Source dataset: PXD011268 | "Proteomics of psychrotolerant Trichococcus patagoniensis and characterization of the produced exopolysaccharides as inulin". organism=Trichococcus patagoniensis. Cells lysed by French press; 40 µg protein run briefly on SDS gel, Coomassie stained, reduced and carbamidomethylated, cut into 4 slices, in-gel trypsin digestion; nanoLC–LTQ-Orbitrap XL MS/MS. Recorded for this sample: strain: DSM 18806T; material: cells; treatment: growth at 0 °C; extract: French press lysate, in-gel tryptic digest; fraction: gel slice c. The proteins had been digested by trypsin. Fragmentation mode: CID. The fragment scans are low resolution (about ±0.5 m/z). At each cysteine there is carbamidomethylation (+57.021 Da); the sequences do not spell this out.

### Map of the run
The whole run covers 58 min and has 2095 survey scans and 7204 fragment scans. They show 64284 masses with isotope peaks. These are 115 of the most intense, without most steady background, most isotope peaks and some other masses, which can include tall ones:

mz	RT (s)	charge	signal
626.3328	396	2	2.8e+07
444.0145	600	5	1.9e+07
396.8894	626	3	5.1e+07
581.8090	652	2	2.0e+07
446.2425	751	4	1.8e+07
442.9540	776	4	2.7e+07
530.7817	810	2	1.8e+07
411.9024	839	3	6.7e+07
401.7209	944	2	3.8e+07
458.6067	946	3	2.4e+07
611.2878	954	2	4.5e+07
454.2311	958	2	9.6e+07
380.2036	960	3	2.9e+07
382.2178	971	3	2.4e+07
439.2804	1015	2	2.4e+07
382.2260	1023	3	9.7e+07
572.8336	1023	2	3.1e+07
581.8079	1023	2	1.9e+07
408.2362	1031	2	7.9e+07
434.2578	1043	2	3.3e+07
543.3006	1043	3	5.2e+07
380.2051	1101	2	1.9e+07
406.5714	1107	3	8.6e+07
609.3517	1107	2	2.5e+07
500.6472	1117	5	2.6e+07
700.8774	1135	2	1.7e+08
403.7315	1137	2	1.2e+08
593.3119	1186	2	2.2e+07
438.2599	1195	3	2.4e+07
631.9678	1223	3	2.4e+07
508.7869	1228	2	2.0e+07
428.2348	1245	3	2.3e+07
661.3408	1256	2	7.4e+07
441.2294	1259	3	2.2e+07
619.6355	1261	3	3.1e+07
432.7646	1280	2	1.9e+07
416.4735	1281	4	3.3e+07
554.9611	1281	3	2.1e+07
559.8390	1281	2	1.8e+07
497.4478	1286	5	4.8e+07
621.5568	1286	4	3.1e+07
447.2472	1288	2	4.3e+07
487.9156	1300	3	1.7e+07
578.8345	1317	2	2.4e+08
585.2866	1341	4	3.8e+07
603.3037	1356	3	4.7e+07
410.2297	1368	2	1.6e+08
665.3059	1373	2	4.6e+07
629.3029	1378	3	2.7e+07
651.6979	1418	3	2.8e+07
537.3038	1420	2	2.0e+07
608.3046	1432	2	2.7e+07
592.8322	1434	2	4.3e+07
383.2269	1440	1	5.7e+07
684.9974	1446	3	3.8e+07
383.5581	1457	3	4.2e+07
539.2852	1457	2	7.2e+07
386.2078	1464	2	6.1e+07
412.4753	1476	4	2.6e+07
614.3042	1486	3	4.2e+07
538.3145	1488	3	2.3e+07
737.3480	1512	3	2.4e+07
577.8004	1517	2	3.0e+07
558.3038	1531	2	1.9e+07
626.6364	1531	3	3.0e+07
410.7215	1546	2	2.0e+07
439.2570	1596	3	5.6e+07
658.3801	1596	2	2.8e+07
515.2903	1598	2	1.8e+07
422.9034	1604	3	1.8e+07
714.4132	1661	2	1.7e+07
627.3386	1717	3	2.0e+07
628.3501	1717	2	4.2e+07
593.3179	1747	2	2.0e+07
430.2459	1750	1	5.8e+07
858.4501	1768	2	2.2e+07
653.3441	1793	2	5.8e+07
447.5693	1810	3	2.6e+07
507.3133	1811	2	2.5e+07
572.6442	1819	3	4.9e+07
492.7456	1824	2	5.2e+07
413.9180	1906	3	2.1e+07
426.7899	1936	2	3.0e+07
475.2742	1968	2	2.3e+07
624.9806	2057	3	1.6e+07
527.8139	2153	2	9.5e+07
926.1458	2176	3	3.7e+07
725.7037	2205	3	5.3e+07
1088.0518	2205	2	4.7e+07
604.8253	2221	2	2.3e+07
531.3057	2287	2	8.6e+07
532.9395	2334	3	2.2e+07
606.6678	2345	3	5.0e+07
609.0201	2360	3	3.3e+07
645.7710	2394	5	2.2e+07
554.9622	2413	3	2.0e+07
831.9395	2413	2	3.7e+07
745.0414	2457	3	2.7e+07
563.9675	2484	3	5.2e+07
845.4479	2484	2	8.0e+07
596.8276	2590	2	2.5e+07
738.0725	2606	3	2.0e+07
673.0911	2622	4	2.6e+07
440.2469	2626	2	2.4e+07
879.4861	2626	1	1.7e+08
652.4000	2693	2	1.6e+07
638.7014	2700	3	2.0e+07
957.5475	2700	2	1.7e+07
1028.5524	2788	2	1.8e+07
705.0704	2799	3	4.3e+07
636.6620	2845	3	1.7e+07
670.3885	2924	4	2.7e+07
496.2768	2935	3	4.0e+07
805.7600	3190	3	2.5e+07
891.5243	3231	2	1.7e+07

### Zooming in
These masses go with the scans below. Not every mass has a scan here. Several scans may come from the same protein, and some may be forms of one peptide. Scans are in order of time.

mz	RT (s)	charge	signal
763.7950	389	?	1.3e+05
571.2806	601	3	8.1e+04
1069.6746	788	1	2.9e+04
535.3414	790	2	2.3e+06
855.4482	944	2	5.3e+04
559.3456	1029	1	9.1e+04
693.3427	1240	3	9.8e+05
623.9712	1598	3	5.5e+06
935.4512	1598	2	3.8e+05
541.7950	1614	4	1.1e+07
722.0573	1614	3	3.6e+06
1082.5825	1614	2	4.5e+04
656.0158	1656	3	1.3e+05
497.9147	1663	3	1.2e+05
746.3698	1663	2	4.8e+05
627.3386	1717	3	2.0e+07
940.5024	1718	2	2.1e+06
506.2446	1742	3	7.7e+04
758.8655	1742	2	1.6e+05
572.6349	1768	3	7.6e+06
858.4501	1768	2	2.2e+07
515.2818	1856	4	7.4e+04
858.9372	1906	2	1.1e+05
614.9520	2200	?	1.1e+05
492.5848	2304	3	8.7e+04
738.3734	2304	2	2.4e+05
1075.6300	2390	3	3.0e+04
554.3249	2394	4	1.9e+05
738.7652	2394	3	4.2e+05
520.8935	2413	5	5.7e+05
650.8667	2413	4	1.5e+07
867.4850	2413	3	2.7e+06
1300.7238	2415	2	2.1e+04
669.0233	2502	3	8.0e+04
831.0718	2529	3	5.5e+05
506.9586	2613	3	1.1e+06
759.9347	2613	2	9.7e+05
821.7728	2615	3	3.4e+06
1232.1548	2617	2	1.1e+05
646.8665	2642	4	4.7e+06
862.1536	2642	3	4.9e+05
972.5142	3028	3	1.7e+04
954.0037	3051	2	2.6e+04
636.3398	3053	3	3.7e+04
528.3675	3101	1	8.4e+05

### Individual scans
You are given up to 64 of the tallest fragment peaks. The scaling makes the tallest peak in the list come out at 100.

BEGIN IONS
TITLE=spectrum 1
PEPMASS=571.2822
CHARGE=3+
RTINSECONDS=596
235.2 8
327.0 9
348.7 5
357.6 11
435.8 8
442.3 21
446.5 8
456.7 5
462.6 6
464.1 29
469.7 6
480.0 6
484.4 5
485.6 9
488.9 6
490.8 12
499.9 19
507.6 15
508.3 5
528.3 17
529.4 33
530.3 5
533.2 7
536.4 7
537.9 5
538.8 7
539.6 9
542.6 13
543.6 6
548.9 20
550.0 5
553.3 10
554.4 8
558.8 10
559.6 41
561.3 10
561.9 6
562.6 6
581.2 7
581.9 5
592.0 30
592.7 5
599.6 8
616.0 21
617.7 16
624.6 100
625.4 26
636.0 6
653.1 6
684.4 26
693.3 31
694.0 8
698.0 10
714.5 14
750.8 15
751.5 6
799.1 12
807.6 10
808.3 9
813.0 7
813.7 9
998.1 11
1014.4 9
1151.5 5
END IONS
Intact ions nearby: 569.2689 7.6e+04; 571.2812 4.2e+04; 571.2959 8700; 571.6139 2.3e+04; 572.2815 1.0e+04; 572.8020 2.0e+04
Fragment ions: 442.3 y4; 529.4 y5; 714.5 y7; 357.6 y7^2+; 1014.4 y11; 1151.5 y12; 624.6 y13^2+; 693.3 y14^2+; 750.8 y15^2+; 808.3 y16^2+; 327.0 b3; 464.1 b4; 561.3 b5; 499.9 b10^2+; 528.3 b11^2+; 592.0 b12^2+; 636.0 b13^2+; 616.0 y13-H2O^2+; 799.1 y16-H2O^2+; 490.8 b10-H2O^2+; 684.4 b14^2+ or y14-H2O^2+; 530.3 y5 isotope
Peptide: PNDHPHGGGEGKSPIGR
Match confidence: confident, 99%

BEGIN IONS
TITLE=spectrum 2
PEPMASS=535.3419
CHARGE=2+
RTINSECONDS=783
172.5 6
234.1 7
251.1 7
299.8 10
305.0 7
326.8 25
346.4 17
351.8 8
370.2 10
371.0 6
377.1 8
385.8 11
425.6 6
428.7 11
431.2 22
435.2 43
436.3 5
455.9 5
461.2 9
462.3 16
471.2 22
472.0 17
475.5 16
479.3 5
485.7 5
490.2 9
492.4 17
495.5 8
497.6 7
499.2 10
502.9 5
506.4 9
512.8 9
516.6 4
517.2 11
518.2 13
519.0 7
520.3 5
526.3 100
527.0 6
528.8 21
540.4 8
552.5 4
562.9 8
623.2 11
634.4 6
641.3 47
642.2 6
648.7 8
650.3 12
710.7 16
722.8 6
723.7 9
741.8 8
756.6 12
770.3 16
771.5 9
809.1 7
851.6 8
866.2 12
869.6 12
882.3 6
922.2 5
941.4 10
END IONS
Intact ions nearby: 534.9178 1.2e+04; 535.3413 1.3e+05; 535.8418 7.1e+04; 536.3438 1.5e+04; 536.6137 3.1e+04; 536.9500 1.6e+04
Fragment ions: 431.2 y3; 641.3 y5; 770.3 y6; 385.8 y6^2+; 869.6 y7; 435.2 y7^2+; 526.3 precursor-H2O^2+; 642.2 y5 isotope
Peptide: SLVEPIKRK
Match confidence: confident, 99%

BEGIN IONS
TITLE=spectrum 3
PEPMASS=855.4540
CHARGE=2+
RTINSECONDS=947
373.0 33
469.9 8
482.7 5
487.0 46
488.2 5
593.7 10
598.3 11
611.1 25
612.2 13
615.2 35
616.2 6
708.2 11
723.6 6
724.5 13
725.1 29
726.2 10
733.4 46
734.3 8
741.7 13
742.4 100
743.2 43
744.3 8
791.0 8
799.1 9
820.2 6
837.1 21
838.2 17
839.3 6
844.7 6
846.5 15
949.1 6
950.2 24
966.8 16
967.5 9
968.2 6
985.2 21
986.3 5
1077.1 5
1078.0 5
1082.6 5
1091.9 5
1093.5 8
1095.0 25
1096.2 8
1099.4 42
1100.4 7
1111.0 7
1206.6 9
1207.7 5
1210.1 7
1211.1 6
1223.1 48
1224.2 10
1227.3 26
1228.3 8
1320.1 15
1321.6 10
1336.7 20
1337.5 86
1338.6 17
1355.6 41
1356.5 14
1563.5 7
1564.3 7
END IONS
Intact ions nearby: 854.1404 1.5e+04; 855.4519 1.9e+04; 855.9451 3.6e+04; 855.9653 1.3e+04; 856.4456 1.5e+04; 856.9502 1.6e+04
Fragment ions: 373.0 y3; 487.0 y4; 615.2 y5; 743.2 y6; 985.2 y8; 1099.4 y9; 1227.3 y10; 1355.6 y11; 742.4 y12^2+; 799.1 y13^2+; 611.1 b5; 967.5 b8; 1337.5 b11; 1563.5 b13; 733.4 y12-H2O^2+; 708.2 b6-NH3; 837.1 b7-NH3; 950.2 b8-NH3; 1206.6 b10-NH3; 725.1 b6 or y6-H2O; 846.5 precursor-H2O^2+; 488.2 y4 isotope; 616.2 y5 isotope; 744.3 y6 isotope; 986.3 y8 isotope; 1100.4 y9 isotope; 1207.7 b10-NH3 isotope; 1228.3 y10 isotope; 1338.6 b11 isotope; 1356.5 y11 isotope
Peptide: IIQQQNELQQNPEK
Match confidence: confident, 99%

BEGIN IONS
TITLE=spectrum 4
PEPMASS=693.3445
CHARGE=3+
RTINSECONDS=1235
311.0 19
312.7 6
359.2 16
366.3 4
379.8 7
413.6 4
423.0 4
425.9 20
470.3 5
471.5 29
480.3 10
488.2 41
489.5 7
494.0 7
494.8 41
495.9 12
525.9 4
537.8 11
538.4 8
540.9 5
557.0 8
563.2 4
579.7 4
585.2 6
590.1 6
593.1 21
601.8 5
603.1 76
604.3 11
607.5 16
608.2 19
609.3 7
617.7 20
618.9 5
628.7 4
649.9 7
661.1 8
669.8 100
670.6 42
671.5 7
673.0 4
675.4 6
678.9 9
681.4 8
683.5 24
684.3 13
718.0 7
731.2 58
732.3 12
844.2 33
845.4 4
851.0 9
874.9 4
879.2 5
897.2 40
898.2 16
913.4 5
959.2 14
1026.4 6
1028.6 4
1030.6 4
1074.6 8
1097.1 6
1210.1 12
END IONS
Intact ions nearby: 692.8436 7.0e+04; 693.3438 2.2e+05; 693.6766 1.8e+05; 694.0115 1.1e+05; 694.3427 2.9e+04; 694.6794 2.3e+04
Fragment ions: none
Peptide: no reliable match

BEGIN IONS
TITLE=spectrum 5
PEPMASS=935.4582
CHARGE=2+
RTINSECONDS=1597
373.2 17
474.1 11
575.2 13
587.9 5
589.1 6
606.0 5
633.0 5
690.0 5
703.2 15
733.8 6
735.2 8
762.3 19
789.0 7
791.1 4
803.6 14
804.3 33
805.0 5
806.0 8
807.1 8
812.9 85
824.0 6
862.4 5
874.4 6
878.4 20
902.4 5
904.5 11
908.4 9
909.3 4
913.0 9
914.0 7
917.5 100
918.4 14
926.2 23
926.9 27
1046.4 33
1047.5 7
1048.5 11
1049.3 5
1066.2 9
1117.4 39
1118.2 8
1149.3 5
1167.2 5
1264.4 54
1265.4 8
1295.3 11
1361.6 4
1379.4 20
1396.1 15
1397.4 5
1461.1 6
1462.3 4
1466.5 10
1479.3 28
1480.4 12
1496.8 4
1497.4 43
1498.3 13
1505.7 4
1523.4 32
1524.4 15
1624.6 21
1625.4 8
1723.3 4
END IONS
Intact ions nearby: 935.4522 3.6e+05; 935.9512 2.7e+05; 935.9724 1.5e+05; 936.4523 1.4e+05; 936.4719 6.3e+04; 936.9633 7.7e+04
Fragment ions: 373.2 y3; 575.2 y5; 703.2 y6; 804.3 y7; 917.5 y8; 1046.4 y9; 1117.4 y10; 1264.4 y11; 633.0 y11^2+; 1466.5 y13; 733.8 y13^2+; 1523.4 y14; 762.3 y14^2+; 1624.6 y15; 812.9 y15^2+; 878.4 y16^2+; 606.0 b6; 824.0 b8; 1066.2 b10; 1167.2 b11; 1295.3 b12; 1497.4 b14; 862.4 b16^2+; 1361.6 y12-H2O; 1505.7 y14-H2O; 587.9 b6-H2O; 589.1 b6-NH3; 735.2 b7-H2O; 806.0 b8-H2O; 807.1 b8-NH3; 1149.3 b11-H2O; 474.1 y4 or b5-NH3; 1379.4 y12 or b13-NH3; 926.2 precursor-H2O^2+; 918.4 y8 isotope; 1047.5 y9 isotope; 1118.2 y10 isotope; 1265.4 y11 isotope; 1498.3 b14 isotope; 1524.4 y14 isotope
Peptide: NMTGSDFAEITKTTPEK
Match confidence: confident, 99%

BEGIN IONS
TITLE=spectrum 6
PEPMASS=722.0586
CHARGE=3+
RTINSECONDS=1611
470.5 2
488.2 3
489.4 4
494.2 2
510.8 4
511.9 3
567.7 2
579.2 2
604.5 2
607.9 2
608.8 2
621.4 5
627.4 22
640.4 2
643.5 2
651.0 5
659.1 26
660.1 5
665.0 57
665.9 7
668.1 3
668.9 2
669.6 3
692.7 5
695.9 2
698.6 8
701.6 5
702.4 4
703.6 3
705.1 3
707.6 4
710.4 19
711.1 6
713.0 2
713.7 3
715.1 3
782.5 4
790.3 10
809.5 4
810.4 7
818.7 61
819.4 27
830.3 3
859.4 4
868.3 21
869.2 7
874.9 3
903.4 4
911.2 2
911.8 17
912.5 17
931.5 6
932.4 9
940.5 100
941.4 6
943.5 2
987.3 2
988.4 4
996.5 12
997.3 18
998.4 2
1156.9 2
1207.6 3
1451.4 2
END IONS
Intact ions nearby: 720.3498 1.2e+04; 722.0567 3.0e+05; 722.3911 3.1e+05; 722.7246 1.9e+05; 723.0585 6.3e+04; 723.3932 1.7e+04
Fragment ions: 488.2 y5; 1207.6 y11; 790.3 y14^2+; 818.7 y15^2+; 868.3 y16^2+; 911.8 y17^2+; 940.5 y18^2+; 627.4 y18^3+; 996.5 y19^2+; 665.0 y19^3+; 782.5 b15^2+
Peptide: ATIGSVGNEQHELINIGKAGR
Match confidence: confident, 99%

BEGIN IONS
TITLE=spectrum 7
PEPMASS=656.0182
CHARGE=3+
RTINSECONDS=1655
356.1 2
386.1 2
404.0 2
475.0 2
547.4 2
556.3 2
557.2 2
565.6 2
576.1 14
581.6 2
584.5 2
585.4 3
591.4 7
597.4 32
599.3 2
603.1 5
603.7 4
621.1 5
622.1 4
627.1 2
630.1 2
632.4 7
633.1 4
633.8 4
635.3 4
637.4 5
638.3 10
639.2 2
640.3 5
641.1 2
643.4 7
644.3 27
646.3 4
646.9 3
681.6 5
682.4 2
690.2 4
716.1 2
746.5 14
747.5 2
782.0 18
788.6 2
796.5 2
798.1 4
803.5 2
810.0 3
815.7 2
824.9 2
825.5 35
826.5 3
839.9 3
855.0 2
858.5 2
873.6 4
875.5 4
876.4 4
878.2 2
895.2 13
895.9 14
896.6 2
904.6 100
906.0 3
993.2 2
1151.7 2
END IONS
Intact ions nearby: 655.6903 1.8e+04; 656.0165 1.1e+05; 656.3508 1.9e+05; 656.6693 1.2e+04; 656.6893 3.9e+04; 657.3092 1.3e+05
Fragment ions: 576.1 y10^2+; 633.1 y11^2+; 746.5 y13^2+; 825.5 y15^2+; 904.6 y17^2+; 597.4 y17-H2O^3+
Peptide: SAGTSAQVLGQ(deam)EGKYTLVR
Match confidence: possible, 55%
Alternatives: SAGTSAQ(deam)VLGQEGKYTLVR, unlikely, 20%

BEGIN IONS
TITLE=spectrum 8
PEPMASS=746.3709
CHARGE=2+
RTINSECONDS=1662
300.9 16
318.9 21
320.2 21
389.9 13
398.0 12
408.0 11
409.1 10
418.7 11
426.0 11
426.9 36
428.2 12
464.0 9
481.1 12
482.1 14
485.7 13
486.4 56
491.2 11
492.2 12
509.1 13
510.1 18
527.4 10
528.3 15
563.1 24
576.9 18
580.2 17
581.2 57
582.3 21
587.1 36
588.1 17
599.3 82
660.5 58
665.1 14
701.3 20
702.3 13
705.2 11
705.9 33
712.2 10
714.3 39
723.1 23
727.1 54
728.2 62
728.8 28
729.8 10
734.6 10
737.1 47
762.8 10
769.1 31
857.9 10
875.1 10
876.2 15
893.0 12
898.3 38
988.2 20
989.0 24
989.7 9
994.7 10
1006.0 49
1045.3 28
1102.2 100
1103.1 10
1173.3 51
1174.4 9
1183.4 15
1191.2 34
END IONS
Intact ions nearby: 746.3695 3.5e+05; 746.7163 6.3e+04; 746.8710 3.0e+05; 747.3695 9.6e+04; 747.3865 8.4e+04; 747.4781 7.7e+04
Fragment ions: 599.3 y6; 712.2 y7; 769.1 y8; 898.3 y9; 1102.2 y11; 1173.3 y12; 587.1 y12^2+; 660.5 y13^2+; 318.9 b3; 389.9 b4; 723.1 b7; 893.0 b9; 1191.2 b12; 581.2 y6-H2O; 576.9 b6-NH3; 875.1 b9-H2O; 876.2 b9-NH3; 988.2 b10-H2O; 300.9 y3 or b3-H2O; 1045.3 y10 or b11-H2O; 737.1 precursor-H2O^2+; 582.3 y6-H2O isotope; 1103.1 y11 isotope; 1174.4 y12 isotope
Peptide: GNFAGM(ox)EGLLGQGPK
Match confidence: confident, 99%

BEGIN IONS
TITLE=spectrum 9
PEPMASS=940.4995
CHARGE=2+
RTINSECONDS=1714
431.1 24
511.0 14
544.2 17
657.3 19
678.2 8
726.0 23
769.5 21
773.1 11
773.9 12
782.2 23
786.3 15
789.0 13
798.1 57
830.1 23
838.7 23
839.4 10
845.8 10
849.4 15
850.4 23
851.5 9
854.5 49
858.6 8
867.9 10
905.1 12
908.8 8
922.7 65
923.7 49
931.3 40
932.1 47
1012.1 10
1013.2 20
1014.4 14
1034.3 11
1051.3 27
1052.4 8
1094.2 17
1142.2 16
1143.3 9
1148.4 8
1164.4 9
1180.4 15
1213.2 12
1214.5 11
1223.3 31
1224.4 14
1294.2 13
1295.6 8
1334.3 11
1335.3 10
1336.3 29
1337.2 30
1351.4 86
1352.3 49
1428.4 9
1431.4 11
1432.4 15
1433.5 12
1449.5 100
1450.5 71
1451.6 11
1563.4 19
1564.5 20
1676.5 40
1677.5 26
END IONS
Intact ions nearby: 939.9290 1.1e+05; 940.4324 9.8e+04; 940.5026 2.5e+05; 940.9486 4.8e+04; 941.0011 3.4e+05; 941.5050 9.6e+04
Against scan 6, the neutral mass is about 284.17 Da lighter. Shared peaks include scan 6's b15^2+. Moved by the same mass, divided by the ion's charge: that scan's y16^2+ to 726.0 (y13^2+ here), y17^2+ to 769.5 (y14^2+ here), y18^2+ to 798.1 (y15^2+ here), y19^2+ to 854.5 (y16^2+ here).
Fragment ions: 431.1 y4; 544.2 y5; 657.3 y6; 786.3 y7; 1051.3 y9; 1180.4 y10; 1294.2 y11; 1351.4 y12; 1450.5 y13; 726.0 y13^2+; 769.5 y14^2+; 798.1 y15^2+; 854.5 y16^2+; 1094.2 b11; 1223.3 b12; 1336.3 b13; 1449.5 b14; 1563.4 b15; 782.2 b15^2+; 1676.5 b16; 1034.3 y9-NH3; 1334.3 y12-NH3; 511.0 b6-H2O; 1431.4 b14-H2O; 905.1 y17^2+ or y8-H2O; 1432.4 b14-NH3 or y13-H2O; 931.3 precursor-H2O^2+; 932.1 precursor-NH3^2+; 1052.4 y9 isotope; 1224.4 b12 isotope; 1335.3 y12-NH3 isotope; 1337.2 b13 isotope; 1352.3 y12 isotope; 1451.6 y13 isotope; 1564.5 b15 isotope; 1677.5 b16 isotope
Peptide: ATIGSVGNEQHELINIGK
Match confidence: confident, 99%

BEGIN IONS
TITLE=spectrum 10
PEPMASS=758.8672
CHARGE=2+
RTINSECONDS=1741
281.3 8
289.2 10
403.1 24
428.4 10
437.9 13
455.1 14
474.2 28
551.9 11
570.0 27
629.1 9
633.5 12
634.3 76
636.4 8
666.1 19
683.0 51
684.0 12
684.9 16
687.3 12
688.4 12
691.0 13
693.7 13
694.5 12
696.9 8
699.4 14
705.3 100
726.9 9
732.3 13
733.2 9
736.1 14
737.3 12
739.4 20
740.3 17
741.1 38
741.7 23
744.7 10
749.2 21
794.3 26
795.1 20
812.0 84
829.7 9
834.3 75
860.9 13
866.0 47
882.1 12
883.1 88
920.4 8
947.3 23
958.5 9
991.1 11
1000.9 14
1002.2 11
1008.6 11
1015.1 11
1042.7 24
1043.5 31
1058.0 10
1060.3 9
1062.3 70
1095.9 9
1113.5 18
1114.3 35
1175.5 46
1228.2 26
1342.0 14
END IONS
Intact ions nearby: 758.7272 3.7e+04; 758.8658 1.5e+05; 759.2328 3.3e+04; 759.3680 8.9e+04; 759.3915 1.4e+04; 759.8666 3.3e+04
Fragment ions: 289.2 y2; 403.1 y3; 474.2 y4; 634.3 y5; 705.3 y6; 834.3 y7; 947.3 y8; 1062.3 y9; 1175.5 y10; 455.1 b5; 570.0 b6; 683.0 b7; 883.1 b9; 1043.5 b10; 1114.3 b11; 794.3 b8-H2O; 684.0 b7 isotope
Peptide: GANVLDLEACANNR
Match confidence: confident, 99%

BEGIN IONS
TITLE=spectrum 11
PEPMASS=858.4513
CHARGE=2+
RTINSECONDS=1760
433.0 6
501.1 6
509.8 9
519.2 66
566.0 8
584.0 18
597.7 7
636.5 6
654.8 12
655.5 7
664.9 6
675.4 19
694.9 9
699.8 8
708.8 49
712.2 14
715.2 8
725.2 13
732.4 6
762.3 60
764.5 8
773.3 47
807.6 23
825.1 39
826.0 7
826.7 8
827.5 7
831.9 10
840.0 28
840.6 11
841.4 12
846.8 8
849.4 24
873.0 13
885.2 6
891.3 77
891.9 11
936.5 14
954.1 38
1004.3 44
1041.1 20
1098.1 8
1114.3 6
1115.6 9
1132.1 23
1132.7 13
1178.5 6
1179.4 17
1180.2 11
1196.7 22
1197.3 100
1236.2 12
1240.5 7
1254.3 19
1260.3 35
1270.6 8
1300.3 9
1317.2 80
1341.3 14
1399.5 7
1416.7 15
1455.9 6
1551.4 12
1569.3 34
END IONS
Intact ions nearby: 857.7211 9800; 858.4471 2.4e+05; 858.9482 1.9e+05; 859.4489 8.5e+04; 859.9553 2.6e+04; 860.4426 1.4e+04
Fragment ions: 519.2 y5; 762.3 y8; 891.3 y9; 1004.3 y10; 1260.3 y12; 1317.2 y13; 708.8 y14^2+; 773.3 y15^2+; 584.0 b6; 712.2 b7; 825.1 b8; 954.1 b9; 1041.1 b10; 1098.1 b11; 1197.3 b12; 1254.3 b13; 1341.3 b14; 1569.3 b16; 501.1 y5-H2O; 1114.3 y11-H2O; 1300.3 y13-NH3; 1399.5 y14-NH3; 566.0 b6-H2O; 694.9 b7-NH3; 1179.4 b12-H2O; 1236.2 b13-H2O; 1551.4 b16-H2O; 849.4 precursor-H2O^2+; 826.0 b8 isotope; 1180.2 b12-H2O isotope
Peptide: GIEVGQQIESGVGSDIK
Match confidence: confident, 99%

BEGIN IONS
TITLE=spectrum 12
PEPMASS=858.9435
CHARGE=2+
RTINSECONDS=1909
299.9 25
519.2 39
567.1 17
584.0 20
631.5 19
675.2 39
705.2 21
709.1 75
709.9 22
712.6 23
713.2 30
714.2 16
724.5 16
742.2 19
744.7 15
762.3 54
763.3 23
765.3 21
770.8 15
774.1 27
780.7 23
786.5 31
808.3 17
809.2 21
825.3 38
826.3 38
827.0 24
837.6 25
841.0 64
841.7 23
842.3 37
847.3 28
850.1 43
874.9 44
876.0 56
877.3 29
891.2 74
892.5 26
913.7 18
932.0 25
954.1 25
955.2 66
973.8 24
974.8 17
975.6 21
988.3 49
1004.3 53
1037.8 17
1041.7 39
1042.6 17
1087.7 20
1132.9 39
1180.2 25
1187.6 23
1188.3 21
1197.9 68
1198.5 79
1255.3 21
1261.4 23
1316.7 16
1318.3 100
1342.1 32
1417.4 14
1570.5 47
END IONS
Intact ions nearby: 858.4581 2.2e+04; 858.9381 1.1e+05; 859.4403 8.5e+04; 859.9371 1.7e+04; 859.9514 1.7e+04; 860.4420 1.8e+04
Compared with scan 11, this peptide measures about 0.98 Da heavier. Shared peaks include scan 11's y5, y8, y9, y10 and y14^2+.
Fragment ions: 519.2 y5; 675.2 y7; 762.3 y8; 891.2 y9; 1004.3 y10; 1261.4 y12; 631.5 y12^2+; 1318.3 y13; 1417.4 y14; 709.1 y14^2+; 774.1 y15^2+; 299.9 b3; 713.2 b7; 826.3 b8; 955.2 b9; 1198.5 b12; 1255.3 b13; 1570.5 b16; 567.1 b6-H2O; 808.3 b8-H2O; 809.2 b8-NH3; 850.1 precursor-H2O^2+; 714.2 b7 isotope; 763.3 y8 isotope
Peptide: GIEVGQ(deam)QIESGVGSDIK
Match confidence: likely, 80%
Alternatives: GIEVGQQ(deam)IESGVGSDIK, unlikely, 15%

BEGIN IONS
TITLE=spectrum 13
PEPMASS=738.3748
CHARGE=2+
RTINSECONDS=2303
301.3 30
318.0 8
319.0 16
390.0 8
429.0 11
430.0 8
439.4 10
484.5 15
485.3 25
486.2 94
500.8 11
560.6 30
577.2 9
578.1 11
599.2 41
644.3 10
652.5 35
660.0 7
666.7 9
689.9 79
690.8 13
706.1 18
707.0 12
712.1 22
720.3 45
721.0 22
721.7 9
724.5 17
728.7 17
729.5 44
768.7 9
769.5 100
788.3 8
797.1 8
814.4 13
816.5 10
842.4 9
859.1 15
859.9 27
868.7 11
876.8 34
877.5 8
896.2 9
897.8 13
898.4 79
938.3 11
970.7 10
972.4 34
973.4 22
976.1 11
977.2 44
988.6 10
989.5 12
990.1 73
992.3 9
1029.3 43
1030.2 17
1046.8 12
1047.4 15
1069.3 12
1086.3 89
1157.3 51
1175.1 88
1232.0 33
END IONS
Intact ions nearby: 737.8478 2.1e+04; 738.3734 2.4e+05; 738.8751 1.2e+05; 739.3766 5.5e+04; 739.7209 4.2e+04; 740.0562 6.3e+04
Relative to scan 8, the neutral mass is about 15.99 Da lighter. Shared peaks include that scan's b3, b4, y6, y7, y8 and y9. Moved by the same mass, divided by the ion's charge: scan 8's y11 to 1086.3, y12 to 1157.3, y13^2+ to 652.5.
Fragment ions: 486.2 y5; 599.2 y6; 712.1 y7; 769.5 y8; 898.4 y9; 1029.3 y10; 1086.3 y11; 1157.3 y12; 652.5 y13^2+; 319.0 b3; 390.0 b4; 578.1 b6; 990.1 b10; 1047.4 b11; 1069.3 y11-NH3; 859.1 b9-H2O; 429.0 y4 or b5-H2O; 729.5 precursor-H2O^2+; 1030.2 y10 isotope
Peptide: GNFAGMEGLLGQGPK
Match confidence: confident, 99%

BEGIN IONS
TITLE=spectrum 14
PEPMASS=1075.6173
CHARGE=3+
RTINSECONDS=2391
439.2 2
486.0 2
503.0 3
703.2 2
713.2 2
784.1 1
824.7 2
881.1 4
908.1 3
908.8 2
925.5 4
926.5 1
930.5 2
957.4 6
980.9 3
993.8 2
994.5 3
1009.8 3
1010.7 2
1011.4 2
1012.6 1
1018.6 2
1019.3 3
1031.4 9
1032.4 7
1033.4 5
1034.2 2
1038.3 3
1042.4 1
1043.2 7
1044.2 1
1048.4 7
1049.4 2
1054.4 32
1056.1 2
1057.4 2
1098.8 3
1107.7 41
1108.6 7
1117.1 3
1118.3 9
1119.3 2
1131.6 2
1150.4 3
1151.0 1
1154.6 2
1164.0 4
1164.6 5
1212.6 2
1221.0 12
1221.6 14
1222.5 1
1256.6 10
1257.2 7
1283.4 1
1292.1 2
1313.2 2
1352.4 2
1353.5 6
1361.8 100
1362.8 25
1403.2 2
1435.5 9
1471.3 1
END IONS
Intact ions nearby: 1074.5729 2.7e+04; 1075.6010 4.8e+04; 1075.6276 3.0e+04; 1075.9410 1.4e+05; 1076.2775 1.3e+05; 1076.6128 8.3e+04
Fragment ions: 925.5 y9; 1154.6 y11; 824.7 y15^2+; 881.1 y16^2+; 1009.8 y19^2+; 1107.7 y21^2+; 1221.6 y23^2+; 1256.6 y24^2+; 1361.8 y26^2+; 1435.5 y27^2+; 957.4 y27^3+; 503.0 b5; 1011.4 b10; 1098.8 y21-H2O^2+; 994.5 b10-NH3; 926.5 y9 isotope
Peptide: IGNAM(ox)PLANIPVGTVIHNIETKPGKGGQLIR
Match confidence: confident, 99%

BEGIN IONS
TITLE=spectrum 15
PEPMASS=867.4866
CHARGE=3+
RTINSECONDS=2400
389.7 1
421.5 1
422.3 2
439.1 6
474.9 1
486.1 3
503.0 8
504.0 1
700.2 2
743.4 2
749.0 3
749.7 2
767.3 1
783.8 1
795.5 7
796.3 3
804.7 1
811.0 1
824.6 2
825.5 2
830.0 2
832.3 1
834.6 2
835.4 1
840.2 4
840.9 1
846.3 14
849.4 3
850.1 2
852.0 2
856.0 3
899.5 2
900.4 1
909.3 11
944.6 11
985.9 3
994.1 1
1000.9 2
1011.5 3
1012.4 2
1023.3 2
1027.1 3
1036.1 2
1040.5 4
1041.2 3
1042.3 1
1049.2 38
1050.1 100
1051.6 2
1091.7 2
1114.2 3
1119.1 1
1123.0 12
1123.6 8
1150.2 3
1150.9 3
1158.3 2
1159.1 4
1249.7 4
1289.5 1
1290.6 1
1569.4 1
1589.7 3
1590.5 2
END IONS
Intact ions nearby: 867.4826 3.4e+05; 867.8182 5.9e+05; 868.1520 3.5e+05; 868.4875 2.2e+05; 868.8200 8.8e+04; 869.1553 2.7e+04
Compared with scan 14, this peptide measures about 624.39 Da lighter. The peaks in common include scan 14's b5 and b10. Shifted by that mass, divided by the ion's charge: that scan's y21^2+ to 795.5 (y15^2+ here), y23^2+ to 909.3 (y17^2+ here), y24^2+ to 944.6 (y18^2+ here), y26^2+ to 1049.2 (y20^2+ here), y27^2+ to 1123.0 (y21^2+ here).
Fragment ions: 795.5 y15^2+; 909.3 y17^2+; 944.6 y18^2+; 1049.2 y20^2+; 700.2 y20^3+; 1123.0 y21^2+; 830.0 y24^3+; 503.0 b5; 1011.5 b10; 1150.9 b22^2+; 1114.2 y21-H2O^2+; 486.1 b5-NH3; 1091.7 b11-NH3; 1027.1 b20-H2O^2+; 504.0 b5 isotope; 1012.4 b10 isotope
Peptide: IGNAM(ox)PLANIPVGTVIHNIETKPGK
Match confidence: probable, 90%

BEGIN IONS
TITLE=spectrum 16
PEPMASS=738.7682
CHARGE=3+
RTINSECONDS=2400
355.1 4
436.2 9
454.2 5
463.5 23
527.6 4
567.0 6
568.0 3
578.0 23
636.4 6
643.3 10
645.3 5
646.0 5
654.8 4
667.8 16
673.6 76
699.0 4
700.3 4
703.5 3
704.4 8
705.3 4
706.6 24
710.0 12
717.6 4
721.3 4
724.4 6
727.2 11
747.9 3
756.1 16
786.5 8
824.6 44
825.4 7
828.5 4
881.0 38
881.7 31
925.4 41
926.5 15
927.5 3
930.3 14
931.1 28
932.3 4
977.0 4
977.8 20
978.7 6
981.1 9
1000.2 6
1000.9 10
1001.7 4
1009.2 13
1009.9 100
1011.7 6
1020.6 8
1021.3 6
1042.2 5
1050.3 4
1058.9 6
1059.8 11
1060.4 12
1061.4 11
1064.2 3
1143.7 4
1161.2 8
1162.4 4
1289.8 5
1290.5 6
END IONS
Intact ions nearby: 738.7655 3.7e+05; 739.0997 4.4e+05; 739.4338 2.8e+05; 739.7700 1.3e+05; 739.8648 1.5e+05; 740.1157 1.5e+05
Compared with scan 14, the neutral mass is about 1010.55 Da lighter. Shared peaks include scan 14's y9, y15^2+, y16^2+ and y19^2+. Shifted by that mass, divided by the ion's charge: scan 14's y27^2+ to 930.3 (y17^2+ here).
Fragment ions: 643.3 y6; 828.5 y8; 925.4 y9; 578.0 y11^2+; 699.0 y13^2+; 756.1 y14^2+; 824.6 y15^2+; 881.0 y16^2+; 930.3 y17^2+; 981.1 y18^2+; 1009.9 y19^2+; 673.6 y19^3+; 706.6 y20^3+; 355.1 b4; 454.2 b5; 704.4 b7; 1060.4 b10; 1289.8 b12; 645.3 b12^2+; 786.5 b15^2+; 1020.6 b20^2+; 436.2 b5-H2O; 705.3 b7 isotope; 926.5 y9 isotope
Peptide: PVGTVIHNIETKPGKGGQLIR
Match confidence: confident, 99%

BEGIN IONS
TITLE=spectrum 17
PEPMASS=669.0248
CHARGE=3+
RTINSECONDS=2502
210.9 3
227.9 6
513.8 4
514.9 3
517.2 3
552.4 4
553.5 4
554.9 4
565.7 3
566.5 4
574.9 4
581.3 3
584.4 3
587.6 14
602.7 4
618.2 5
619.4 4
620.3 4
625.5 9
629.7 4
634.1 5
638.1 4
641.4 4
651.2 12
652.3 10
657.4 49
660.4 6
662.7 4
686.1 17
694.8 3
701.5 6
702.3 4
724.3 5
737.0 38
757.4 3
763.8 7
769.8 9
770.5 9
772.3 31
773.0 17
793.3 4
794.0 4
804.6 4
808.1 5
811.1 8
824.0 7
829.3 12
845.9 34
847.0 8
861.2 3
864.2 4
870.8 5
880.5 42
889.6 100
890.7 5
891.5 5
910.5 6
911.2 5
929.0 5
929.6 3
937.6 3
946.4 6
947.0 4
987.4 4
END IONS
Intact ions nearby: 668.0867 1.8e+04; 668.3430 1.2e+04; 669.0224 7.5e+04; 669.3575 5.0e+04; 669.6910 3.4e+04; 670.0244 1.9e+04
Fragment ions: 618.2 y5; 737.0 y13^2+; 772.3 y14^2+; 845.9 y15^2+; 889.6 y16^2+; 770.5 y7-H2O; 880.5 y16-H2O^2+; 587.6 y16-H2O^3+; 625.5 y17-H2O^3+
Peptide: LNSFATNEALRGLENSLR
Match confidence: confident, 99%

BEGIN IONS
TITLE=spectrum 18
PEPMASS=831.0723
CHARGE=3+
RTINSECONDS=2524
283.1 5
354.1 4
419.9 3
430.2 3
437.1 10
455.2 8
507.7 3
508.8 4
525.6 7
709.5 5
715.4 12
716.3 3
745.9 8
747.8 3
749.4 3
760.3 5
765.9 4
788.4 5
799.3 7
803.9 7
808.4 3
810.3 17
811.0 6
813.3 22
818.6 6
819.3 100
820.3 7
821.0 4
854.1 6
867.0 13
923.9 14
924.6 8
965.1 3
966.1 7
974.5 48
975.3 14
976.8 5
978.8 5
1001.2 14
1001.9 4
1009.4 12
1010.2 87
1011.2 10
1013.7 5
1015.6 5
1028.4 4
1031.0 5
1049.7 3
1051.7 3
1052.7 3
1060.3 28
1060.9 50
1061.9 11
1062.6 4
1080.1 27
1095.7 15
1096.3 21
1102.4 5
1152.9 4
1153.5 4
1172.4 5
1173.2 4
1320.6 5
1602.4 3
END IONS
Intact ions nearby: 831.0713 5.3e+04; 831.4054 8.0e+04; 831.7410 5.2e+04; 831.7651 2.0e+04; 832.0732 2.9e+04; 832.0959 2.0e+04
Fragment ions: none
Peptide: unknown

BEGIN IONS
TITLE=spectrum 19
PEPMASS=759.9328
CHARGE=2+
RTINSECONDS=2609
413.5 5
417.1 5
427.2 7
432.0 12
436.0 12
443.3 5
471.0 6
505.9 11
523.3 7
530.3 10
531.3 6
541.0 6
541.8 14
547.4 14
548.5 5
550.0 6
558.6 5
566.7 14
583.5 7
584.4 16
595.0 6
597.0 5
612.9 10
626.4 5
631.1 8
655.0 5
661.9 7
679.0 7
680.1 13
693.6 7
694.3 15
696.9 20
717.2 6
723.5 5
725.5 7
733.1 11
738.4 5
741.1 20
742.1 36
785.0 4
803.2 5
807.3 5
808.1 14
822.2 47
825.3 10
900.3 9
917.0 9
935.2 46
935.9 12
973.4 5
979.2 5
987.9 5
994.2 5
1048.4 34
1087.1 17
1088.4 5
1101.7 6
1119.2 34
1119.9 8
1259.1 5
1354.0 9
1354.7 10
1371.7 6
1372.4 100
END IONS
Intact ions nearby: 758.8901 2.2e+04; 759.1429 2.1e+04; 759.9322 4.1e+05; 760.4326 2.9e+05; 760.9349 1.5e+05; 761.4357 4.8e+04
Fragment ions: 432.0 y4; 694.3 y6; 822.2 y7; 935.2 y8; 1048.4 y9; 1119.2 y10; 471.0 b5; 584.4 b6; 825.3 b8; 1372.4 b13; 680.1 b7-NH3; 807.3 b8-H2O; 808.1 b8-NH3; 1354.7 b13-H2O
Peptide: TANIALIQYVDGIK
Match confidence: confident, 99%

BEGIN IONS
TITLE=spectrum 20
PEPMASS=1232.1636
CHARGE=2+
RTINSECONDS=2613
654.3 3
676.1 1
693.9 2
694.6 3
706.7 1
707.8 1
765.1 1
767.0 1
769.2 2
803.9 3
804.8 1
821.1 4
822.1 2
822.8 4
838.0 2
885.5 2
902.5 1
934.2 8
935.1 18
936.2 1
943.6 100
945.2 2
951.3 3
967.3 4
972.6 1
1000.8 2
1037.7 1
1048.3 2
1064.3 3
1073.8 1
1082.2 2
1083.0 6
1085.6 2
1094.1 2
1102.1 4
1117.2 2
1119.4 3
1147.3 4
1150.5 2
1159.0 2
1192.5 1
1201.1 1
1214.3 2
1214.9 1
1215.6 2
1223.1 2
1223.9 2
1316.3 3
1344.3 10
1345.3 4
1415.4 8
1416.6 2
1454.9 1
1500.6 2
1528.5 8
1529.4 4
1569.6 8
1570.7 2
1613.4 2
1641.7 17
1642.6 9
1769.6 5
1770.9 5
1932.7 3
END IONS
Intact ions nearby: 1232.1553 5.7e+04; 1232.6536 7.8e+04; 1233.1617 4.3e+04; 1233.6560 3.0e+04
Against scan 19, the neutral mass is about 944.46 Da heavier. The peaks in common include scan 19's y8, y9 and y10. Shifted by that mass: that scan's b5 to 1415.4 (b13 here), b6 to 1528.5 (b14 here), b8 to 1769.6 (b16 here).
Fragment ions: 935.1 y8; 1048.3 y9; 1119.4 y10; 943.6 y17^2+; 1000.8 y18^2+; 945.2 b8; 1117.2 b10; 1344.3 b12; 1415.4 b13; 1528.5 b14; 1641.7 b15; 1769.6 b16; 1932.7 b17; 1159.0 b21^2+; 1770.9 y16-H2O; 1223.1 precursor-H2O^2+; 936.2 y8 isotope; 1345.3 b12 isotope; 1416.6 b13 isotope; 1529.4 b14 isotope; 1642.6 b15 isotope
Peptide: AVEYDPNRTANIALIQYVDGIK
Match confidence: confident, 99%

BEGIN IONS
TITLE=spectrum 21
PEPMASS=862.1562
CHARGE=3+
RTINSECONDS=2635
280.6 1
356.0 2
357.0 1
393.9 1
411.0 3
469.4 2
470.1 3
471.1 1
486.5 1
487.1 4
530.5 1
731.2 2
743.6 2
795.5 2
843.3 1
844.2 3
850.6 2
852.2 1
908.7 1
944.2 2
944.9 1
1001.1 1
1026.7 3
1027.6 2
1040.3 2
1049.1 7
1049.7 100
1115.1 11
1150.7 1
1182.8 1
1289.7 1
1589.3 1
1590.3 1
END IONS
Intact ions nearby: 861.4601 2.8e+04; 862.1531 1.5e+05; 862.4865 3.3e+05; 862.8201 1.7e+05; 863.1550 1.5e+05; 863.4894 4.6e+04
Relative to scan 15, the neutral mass is about 15.99 Da lighter. Shared peaks include that scan's y15^2+ and y20^2+. Shifted by that mass, divided by the ion's charge: that scan's b5 to 487.1, y21^2+ to 1115.1.
Fragment ions: 795.5 y15^2+; 1049.7 y20^2+; 1115.1 y21^2+; 487.1 b5; 470.1 b5-NH3; 471.1 b5-NH3 isotope
Peptide: IGNAMPLANIPVGTVIHNIETKPGK
Match confidence: probable, 90%

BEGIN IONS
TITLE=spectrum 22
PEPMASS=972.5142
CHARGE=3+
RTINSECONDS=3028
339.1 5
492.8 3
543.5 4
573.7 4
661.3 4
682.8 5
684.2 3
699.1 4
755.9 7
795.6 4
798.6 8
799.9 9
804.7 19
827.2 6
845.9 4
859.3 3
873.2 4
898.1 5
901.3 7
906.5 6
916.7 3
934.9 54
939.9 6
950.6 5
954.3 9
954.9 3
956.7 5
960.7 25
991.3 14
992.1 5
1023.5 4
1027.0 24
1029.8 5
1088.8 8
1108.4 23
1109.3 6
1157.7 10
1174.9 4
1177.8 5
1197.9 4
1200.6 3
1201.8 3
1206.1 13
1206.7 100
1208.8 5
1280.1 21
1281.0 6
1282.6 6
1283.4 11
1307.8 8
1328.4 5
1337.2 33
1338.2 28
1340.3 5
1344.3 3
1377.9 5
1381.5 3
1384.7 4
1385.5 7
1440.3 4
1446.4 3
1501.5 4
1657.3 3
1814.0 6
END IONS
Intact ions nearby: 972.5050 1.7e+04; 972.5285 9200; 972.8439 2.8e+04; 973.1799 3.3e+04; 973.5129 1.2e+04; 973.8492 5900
Fragment ions: 1206.7 y23^2+; 934.9 b8; 1206.1 b11; 954.9 y9-H2O; 682.8 b6-H2O; 845.9 b7-H2O; 1029.8 b9-H2O
Peptide: QLDFPVYALGTEANPVDIAKQAVEQAK
Match confidence: confident, 99%

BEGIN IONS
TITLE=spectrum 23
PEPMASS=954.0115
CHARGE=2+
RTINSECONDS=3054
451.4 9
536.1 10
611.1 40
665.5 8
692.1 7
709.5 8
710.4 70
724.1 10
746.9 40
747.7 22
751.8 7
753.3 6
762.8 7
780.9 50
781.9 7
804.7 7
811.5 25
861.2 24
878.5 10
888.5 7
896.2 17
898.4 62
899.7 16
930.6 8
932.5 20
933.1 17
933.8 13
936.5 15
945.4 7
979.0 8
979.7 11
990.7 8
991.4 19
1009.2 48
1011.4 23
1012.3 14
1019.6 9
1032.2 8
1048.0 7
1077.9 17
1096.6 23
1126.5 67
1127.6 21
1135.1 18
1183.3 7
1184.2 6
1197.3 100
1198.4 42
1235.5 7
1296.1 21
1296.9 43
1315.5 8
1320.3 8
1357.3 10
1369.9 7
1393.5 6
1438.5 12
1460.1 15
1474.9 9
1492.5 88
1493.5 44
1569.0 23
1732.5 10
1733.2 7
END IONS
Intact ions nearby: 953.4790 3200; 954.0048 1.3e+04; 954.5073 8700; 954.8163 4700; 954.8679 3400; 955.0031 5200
Fragment ions: 451.4 y3; 724.1 y5; 811.5 y6; 898.4 y7; 1011.4 y8; 1126.5 y9; 1197.3 y10; 1492.5 y13; 746.9 y13^2+; 804.7 y14^2+; 861.2 y15^2+; 710.4 b7; 896.2 b9; 1096.6 b11; 692.1 b7-H2O; 878.5 b9-H2O; 991.4 b10-H2O; 1438.5 b14-H2O; 753.3 a8; 611.1 y4 or b6; 1296.9 y11 or b13; 1012.3 y8 isotope; 1127.6 y9 isotope; 1198.4 y10 isotope; 1493.5 y13 isotope
Peptide: VSLDPVVADISSLCLYR
Match confidence: confident, 99%

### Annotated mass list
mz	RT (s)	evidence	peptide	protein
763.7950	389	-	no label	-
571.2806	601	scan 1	PNDHPHGGGEGKSPIGR	rplB
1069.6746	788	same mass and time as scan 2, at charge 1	SLVEPIKRK	rplB
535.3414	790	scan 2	SLVEPIKRK	rplB
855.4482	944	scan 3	IIQQQNELQQNPEK	Type IV pilus assembly protein PilM (A0A2T5IQB4)
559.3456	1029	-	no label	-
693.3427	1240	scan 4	no label	-
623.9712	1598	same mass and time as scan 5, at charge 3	NMTGSDFAEITKTTPEK	rplB
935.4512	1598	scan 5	NMTGSDFAEITKTTPEK	rplB
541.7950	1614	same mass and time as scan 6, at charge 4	ATIGSVGNEQHELINIGKAGR	rplB
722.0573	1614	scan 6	ATIGSVGNEQHELINIGKAGR	rplB
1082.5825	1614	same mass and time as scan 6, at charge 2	ATIGSVGNEQHELINIGKAGR	rplB
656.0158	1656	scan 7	SAGTSAQVLGQ(deam)EGKYTLVR (uncertain)	rplB, if the peptide is right
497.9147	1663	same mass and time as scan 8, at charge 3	GNFAGM(ox)EGLLGQGPK	ffh
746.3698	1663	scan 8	GNFAGM(ox)EGLLGQGPK	ffh
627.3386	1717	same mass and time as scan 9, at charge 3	ATIGSVGNEQHELINIGK	rplB
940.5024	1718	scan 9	ATIGSVGNEQHELINIGK	rplB
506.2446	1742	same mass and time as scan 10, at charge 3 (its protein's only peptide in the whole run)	GANVLDLEACANNR	tRNA 2-selenouridine synthase (A0A2T5IBA4) (rests on one peptide)
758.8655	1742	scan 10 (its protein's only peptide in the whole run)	GANVLDLEACANNR	tRNA 2-selenouridine synthase (A0A2T5IBA4) (rests on one peptide)
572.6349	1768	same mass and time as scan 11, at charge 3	GIEVGQQIESGVGSDIK	rplB
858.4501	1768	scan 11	GIEVGQQIESGVGSDIK	rplB
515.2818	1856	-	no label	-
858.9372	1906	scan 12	GIEVGQ(deam)QIESGVGSDIK (site uncertain)	rplB
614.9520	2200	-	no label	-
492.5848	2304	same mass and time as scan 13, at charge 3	GNFAGMEGLLGQGPK	ffh
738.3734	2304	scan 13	GNFAGMEGLLGQGPK	ffh
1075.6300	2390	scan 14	IGNAM(ox)PLANIPVGTVIHNIETKPGKGGQLIR	rplB
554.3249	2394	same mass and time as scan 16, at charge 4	PVGTVIHNIETKPGKGGQLIR	rplB
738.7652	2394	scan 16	PVGTVIHNIETKPGKGGQLIR	rplB
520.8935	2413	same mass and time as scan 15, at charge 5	IGNAM(ox)PLANIPVGTVIHNIETKPGK	rplB
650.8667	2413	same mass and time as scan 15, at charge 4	IGNAM(ox)PLANIPVGTVIHNIETKPGK	rplB
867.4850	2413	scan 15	IGNAM(ox)PLANIPVGTVIHNIETKPGK	rplB
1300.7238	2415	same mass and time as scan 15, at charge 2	IGNAM(ox)PLANIPVGTVIHNIETKPGK	rplB
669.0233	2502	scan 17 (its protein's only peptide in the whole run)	LNSFATNEALRGLENSLR	LacI family transcriptional regulator (A0A2T5IJX3) (rests on one peptide)
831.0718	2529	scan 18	no label	-
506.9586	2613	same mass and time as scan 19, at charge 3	TANIALIQYVDGIK	rplB
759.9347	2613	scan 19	TANIALIQYVDGIK	rplB
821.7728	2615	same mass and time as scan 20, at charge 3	AVEYDPNRTANIALIQYVDGIK	rplB
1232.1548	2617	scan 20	AVEYDPNRTANIALIQYVDGIK	rplB
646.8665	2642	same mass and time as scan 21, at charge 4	IGNAMPLANIPVGTVIHNIETKPGK	rplB
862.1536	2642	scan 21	IGNAMPLANIPVGTVIHNIETKPGK	rplB
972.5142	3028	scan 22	QLDFPVYALGTEANPVDIAKQAVEQAK	ffh
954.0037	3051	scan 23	VSLDPVVADISSLCLYR	Type IV pilus assembly protein PilM (A0A2T5IQB4)
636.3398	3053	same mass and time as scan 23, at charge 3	VSLDPVVADISSLCLYR	Type IV pilus assembly protein PilM (A0A2T5IQB4)
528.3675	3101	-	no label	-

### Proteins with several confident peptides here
- Scans 1, 2, 5, 6, 9, 11, 12, 14, 15, 16, 19, 20 and 21: 11 peptides of Large ribosomal subunit protein uL2 (rplB, A0A2T5IPC1). These scans cover residues 15-40, 80-101, 109-156, 190-210 and 227-243 of its 276 residues. Scan 7 may belong here too.
- Scans 3 and 23: 2 peptides of Type IV pilus assembly protein PilM (C8U37_102109, A0A2T5IQB4). These scans cover residues 152-182 of its 340 residues.
- Scans 8, 13 and 22: 2 peptides of Signal recognition particle protein (ffh, A0A2T5IAF9). These scans cover residues 155-181 and 433-447 of its 470 residues.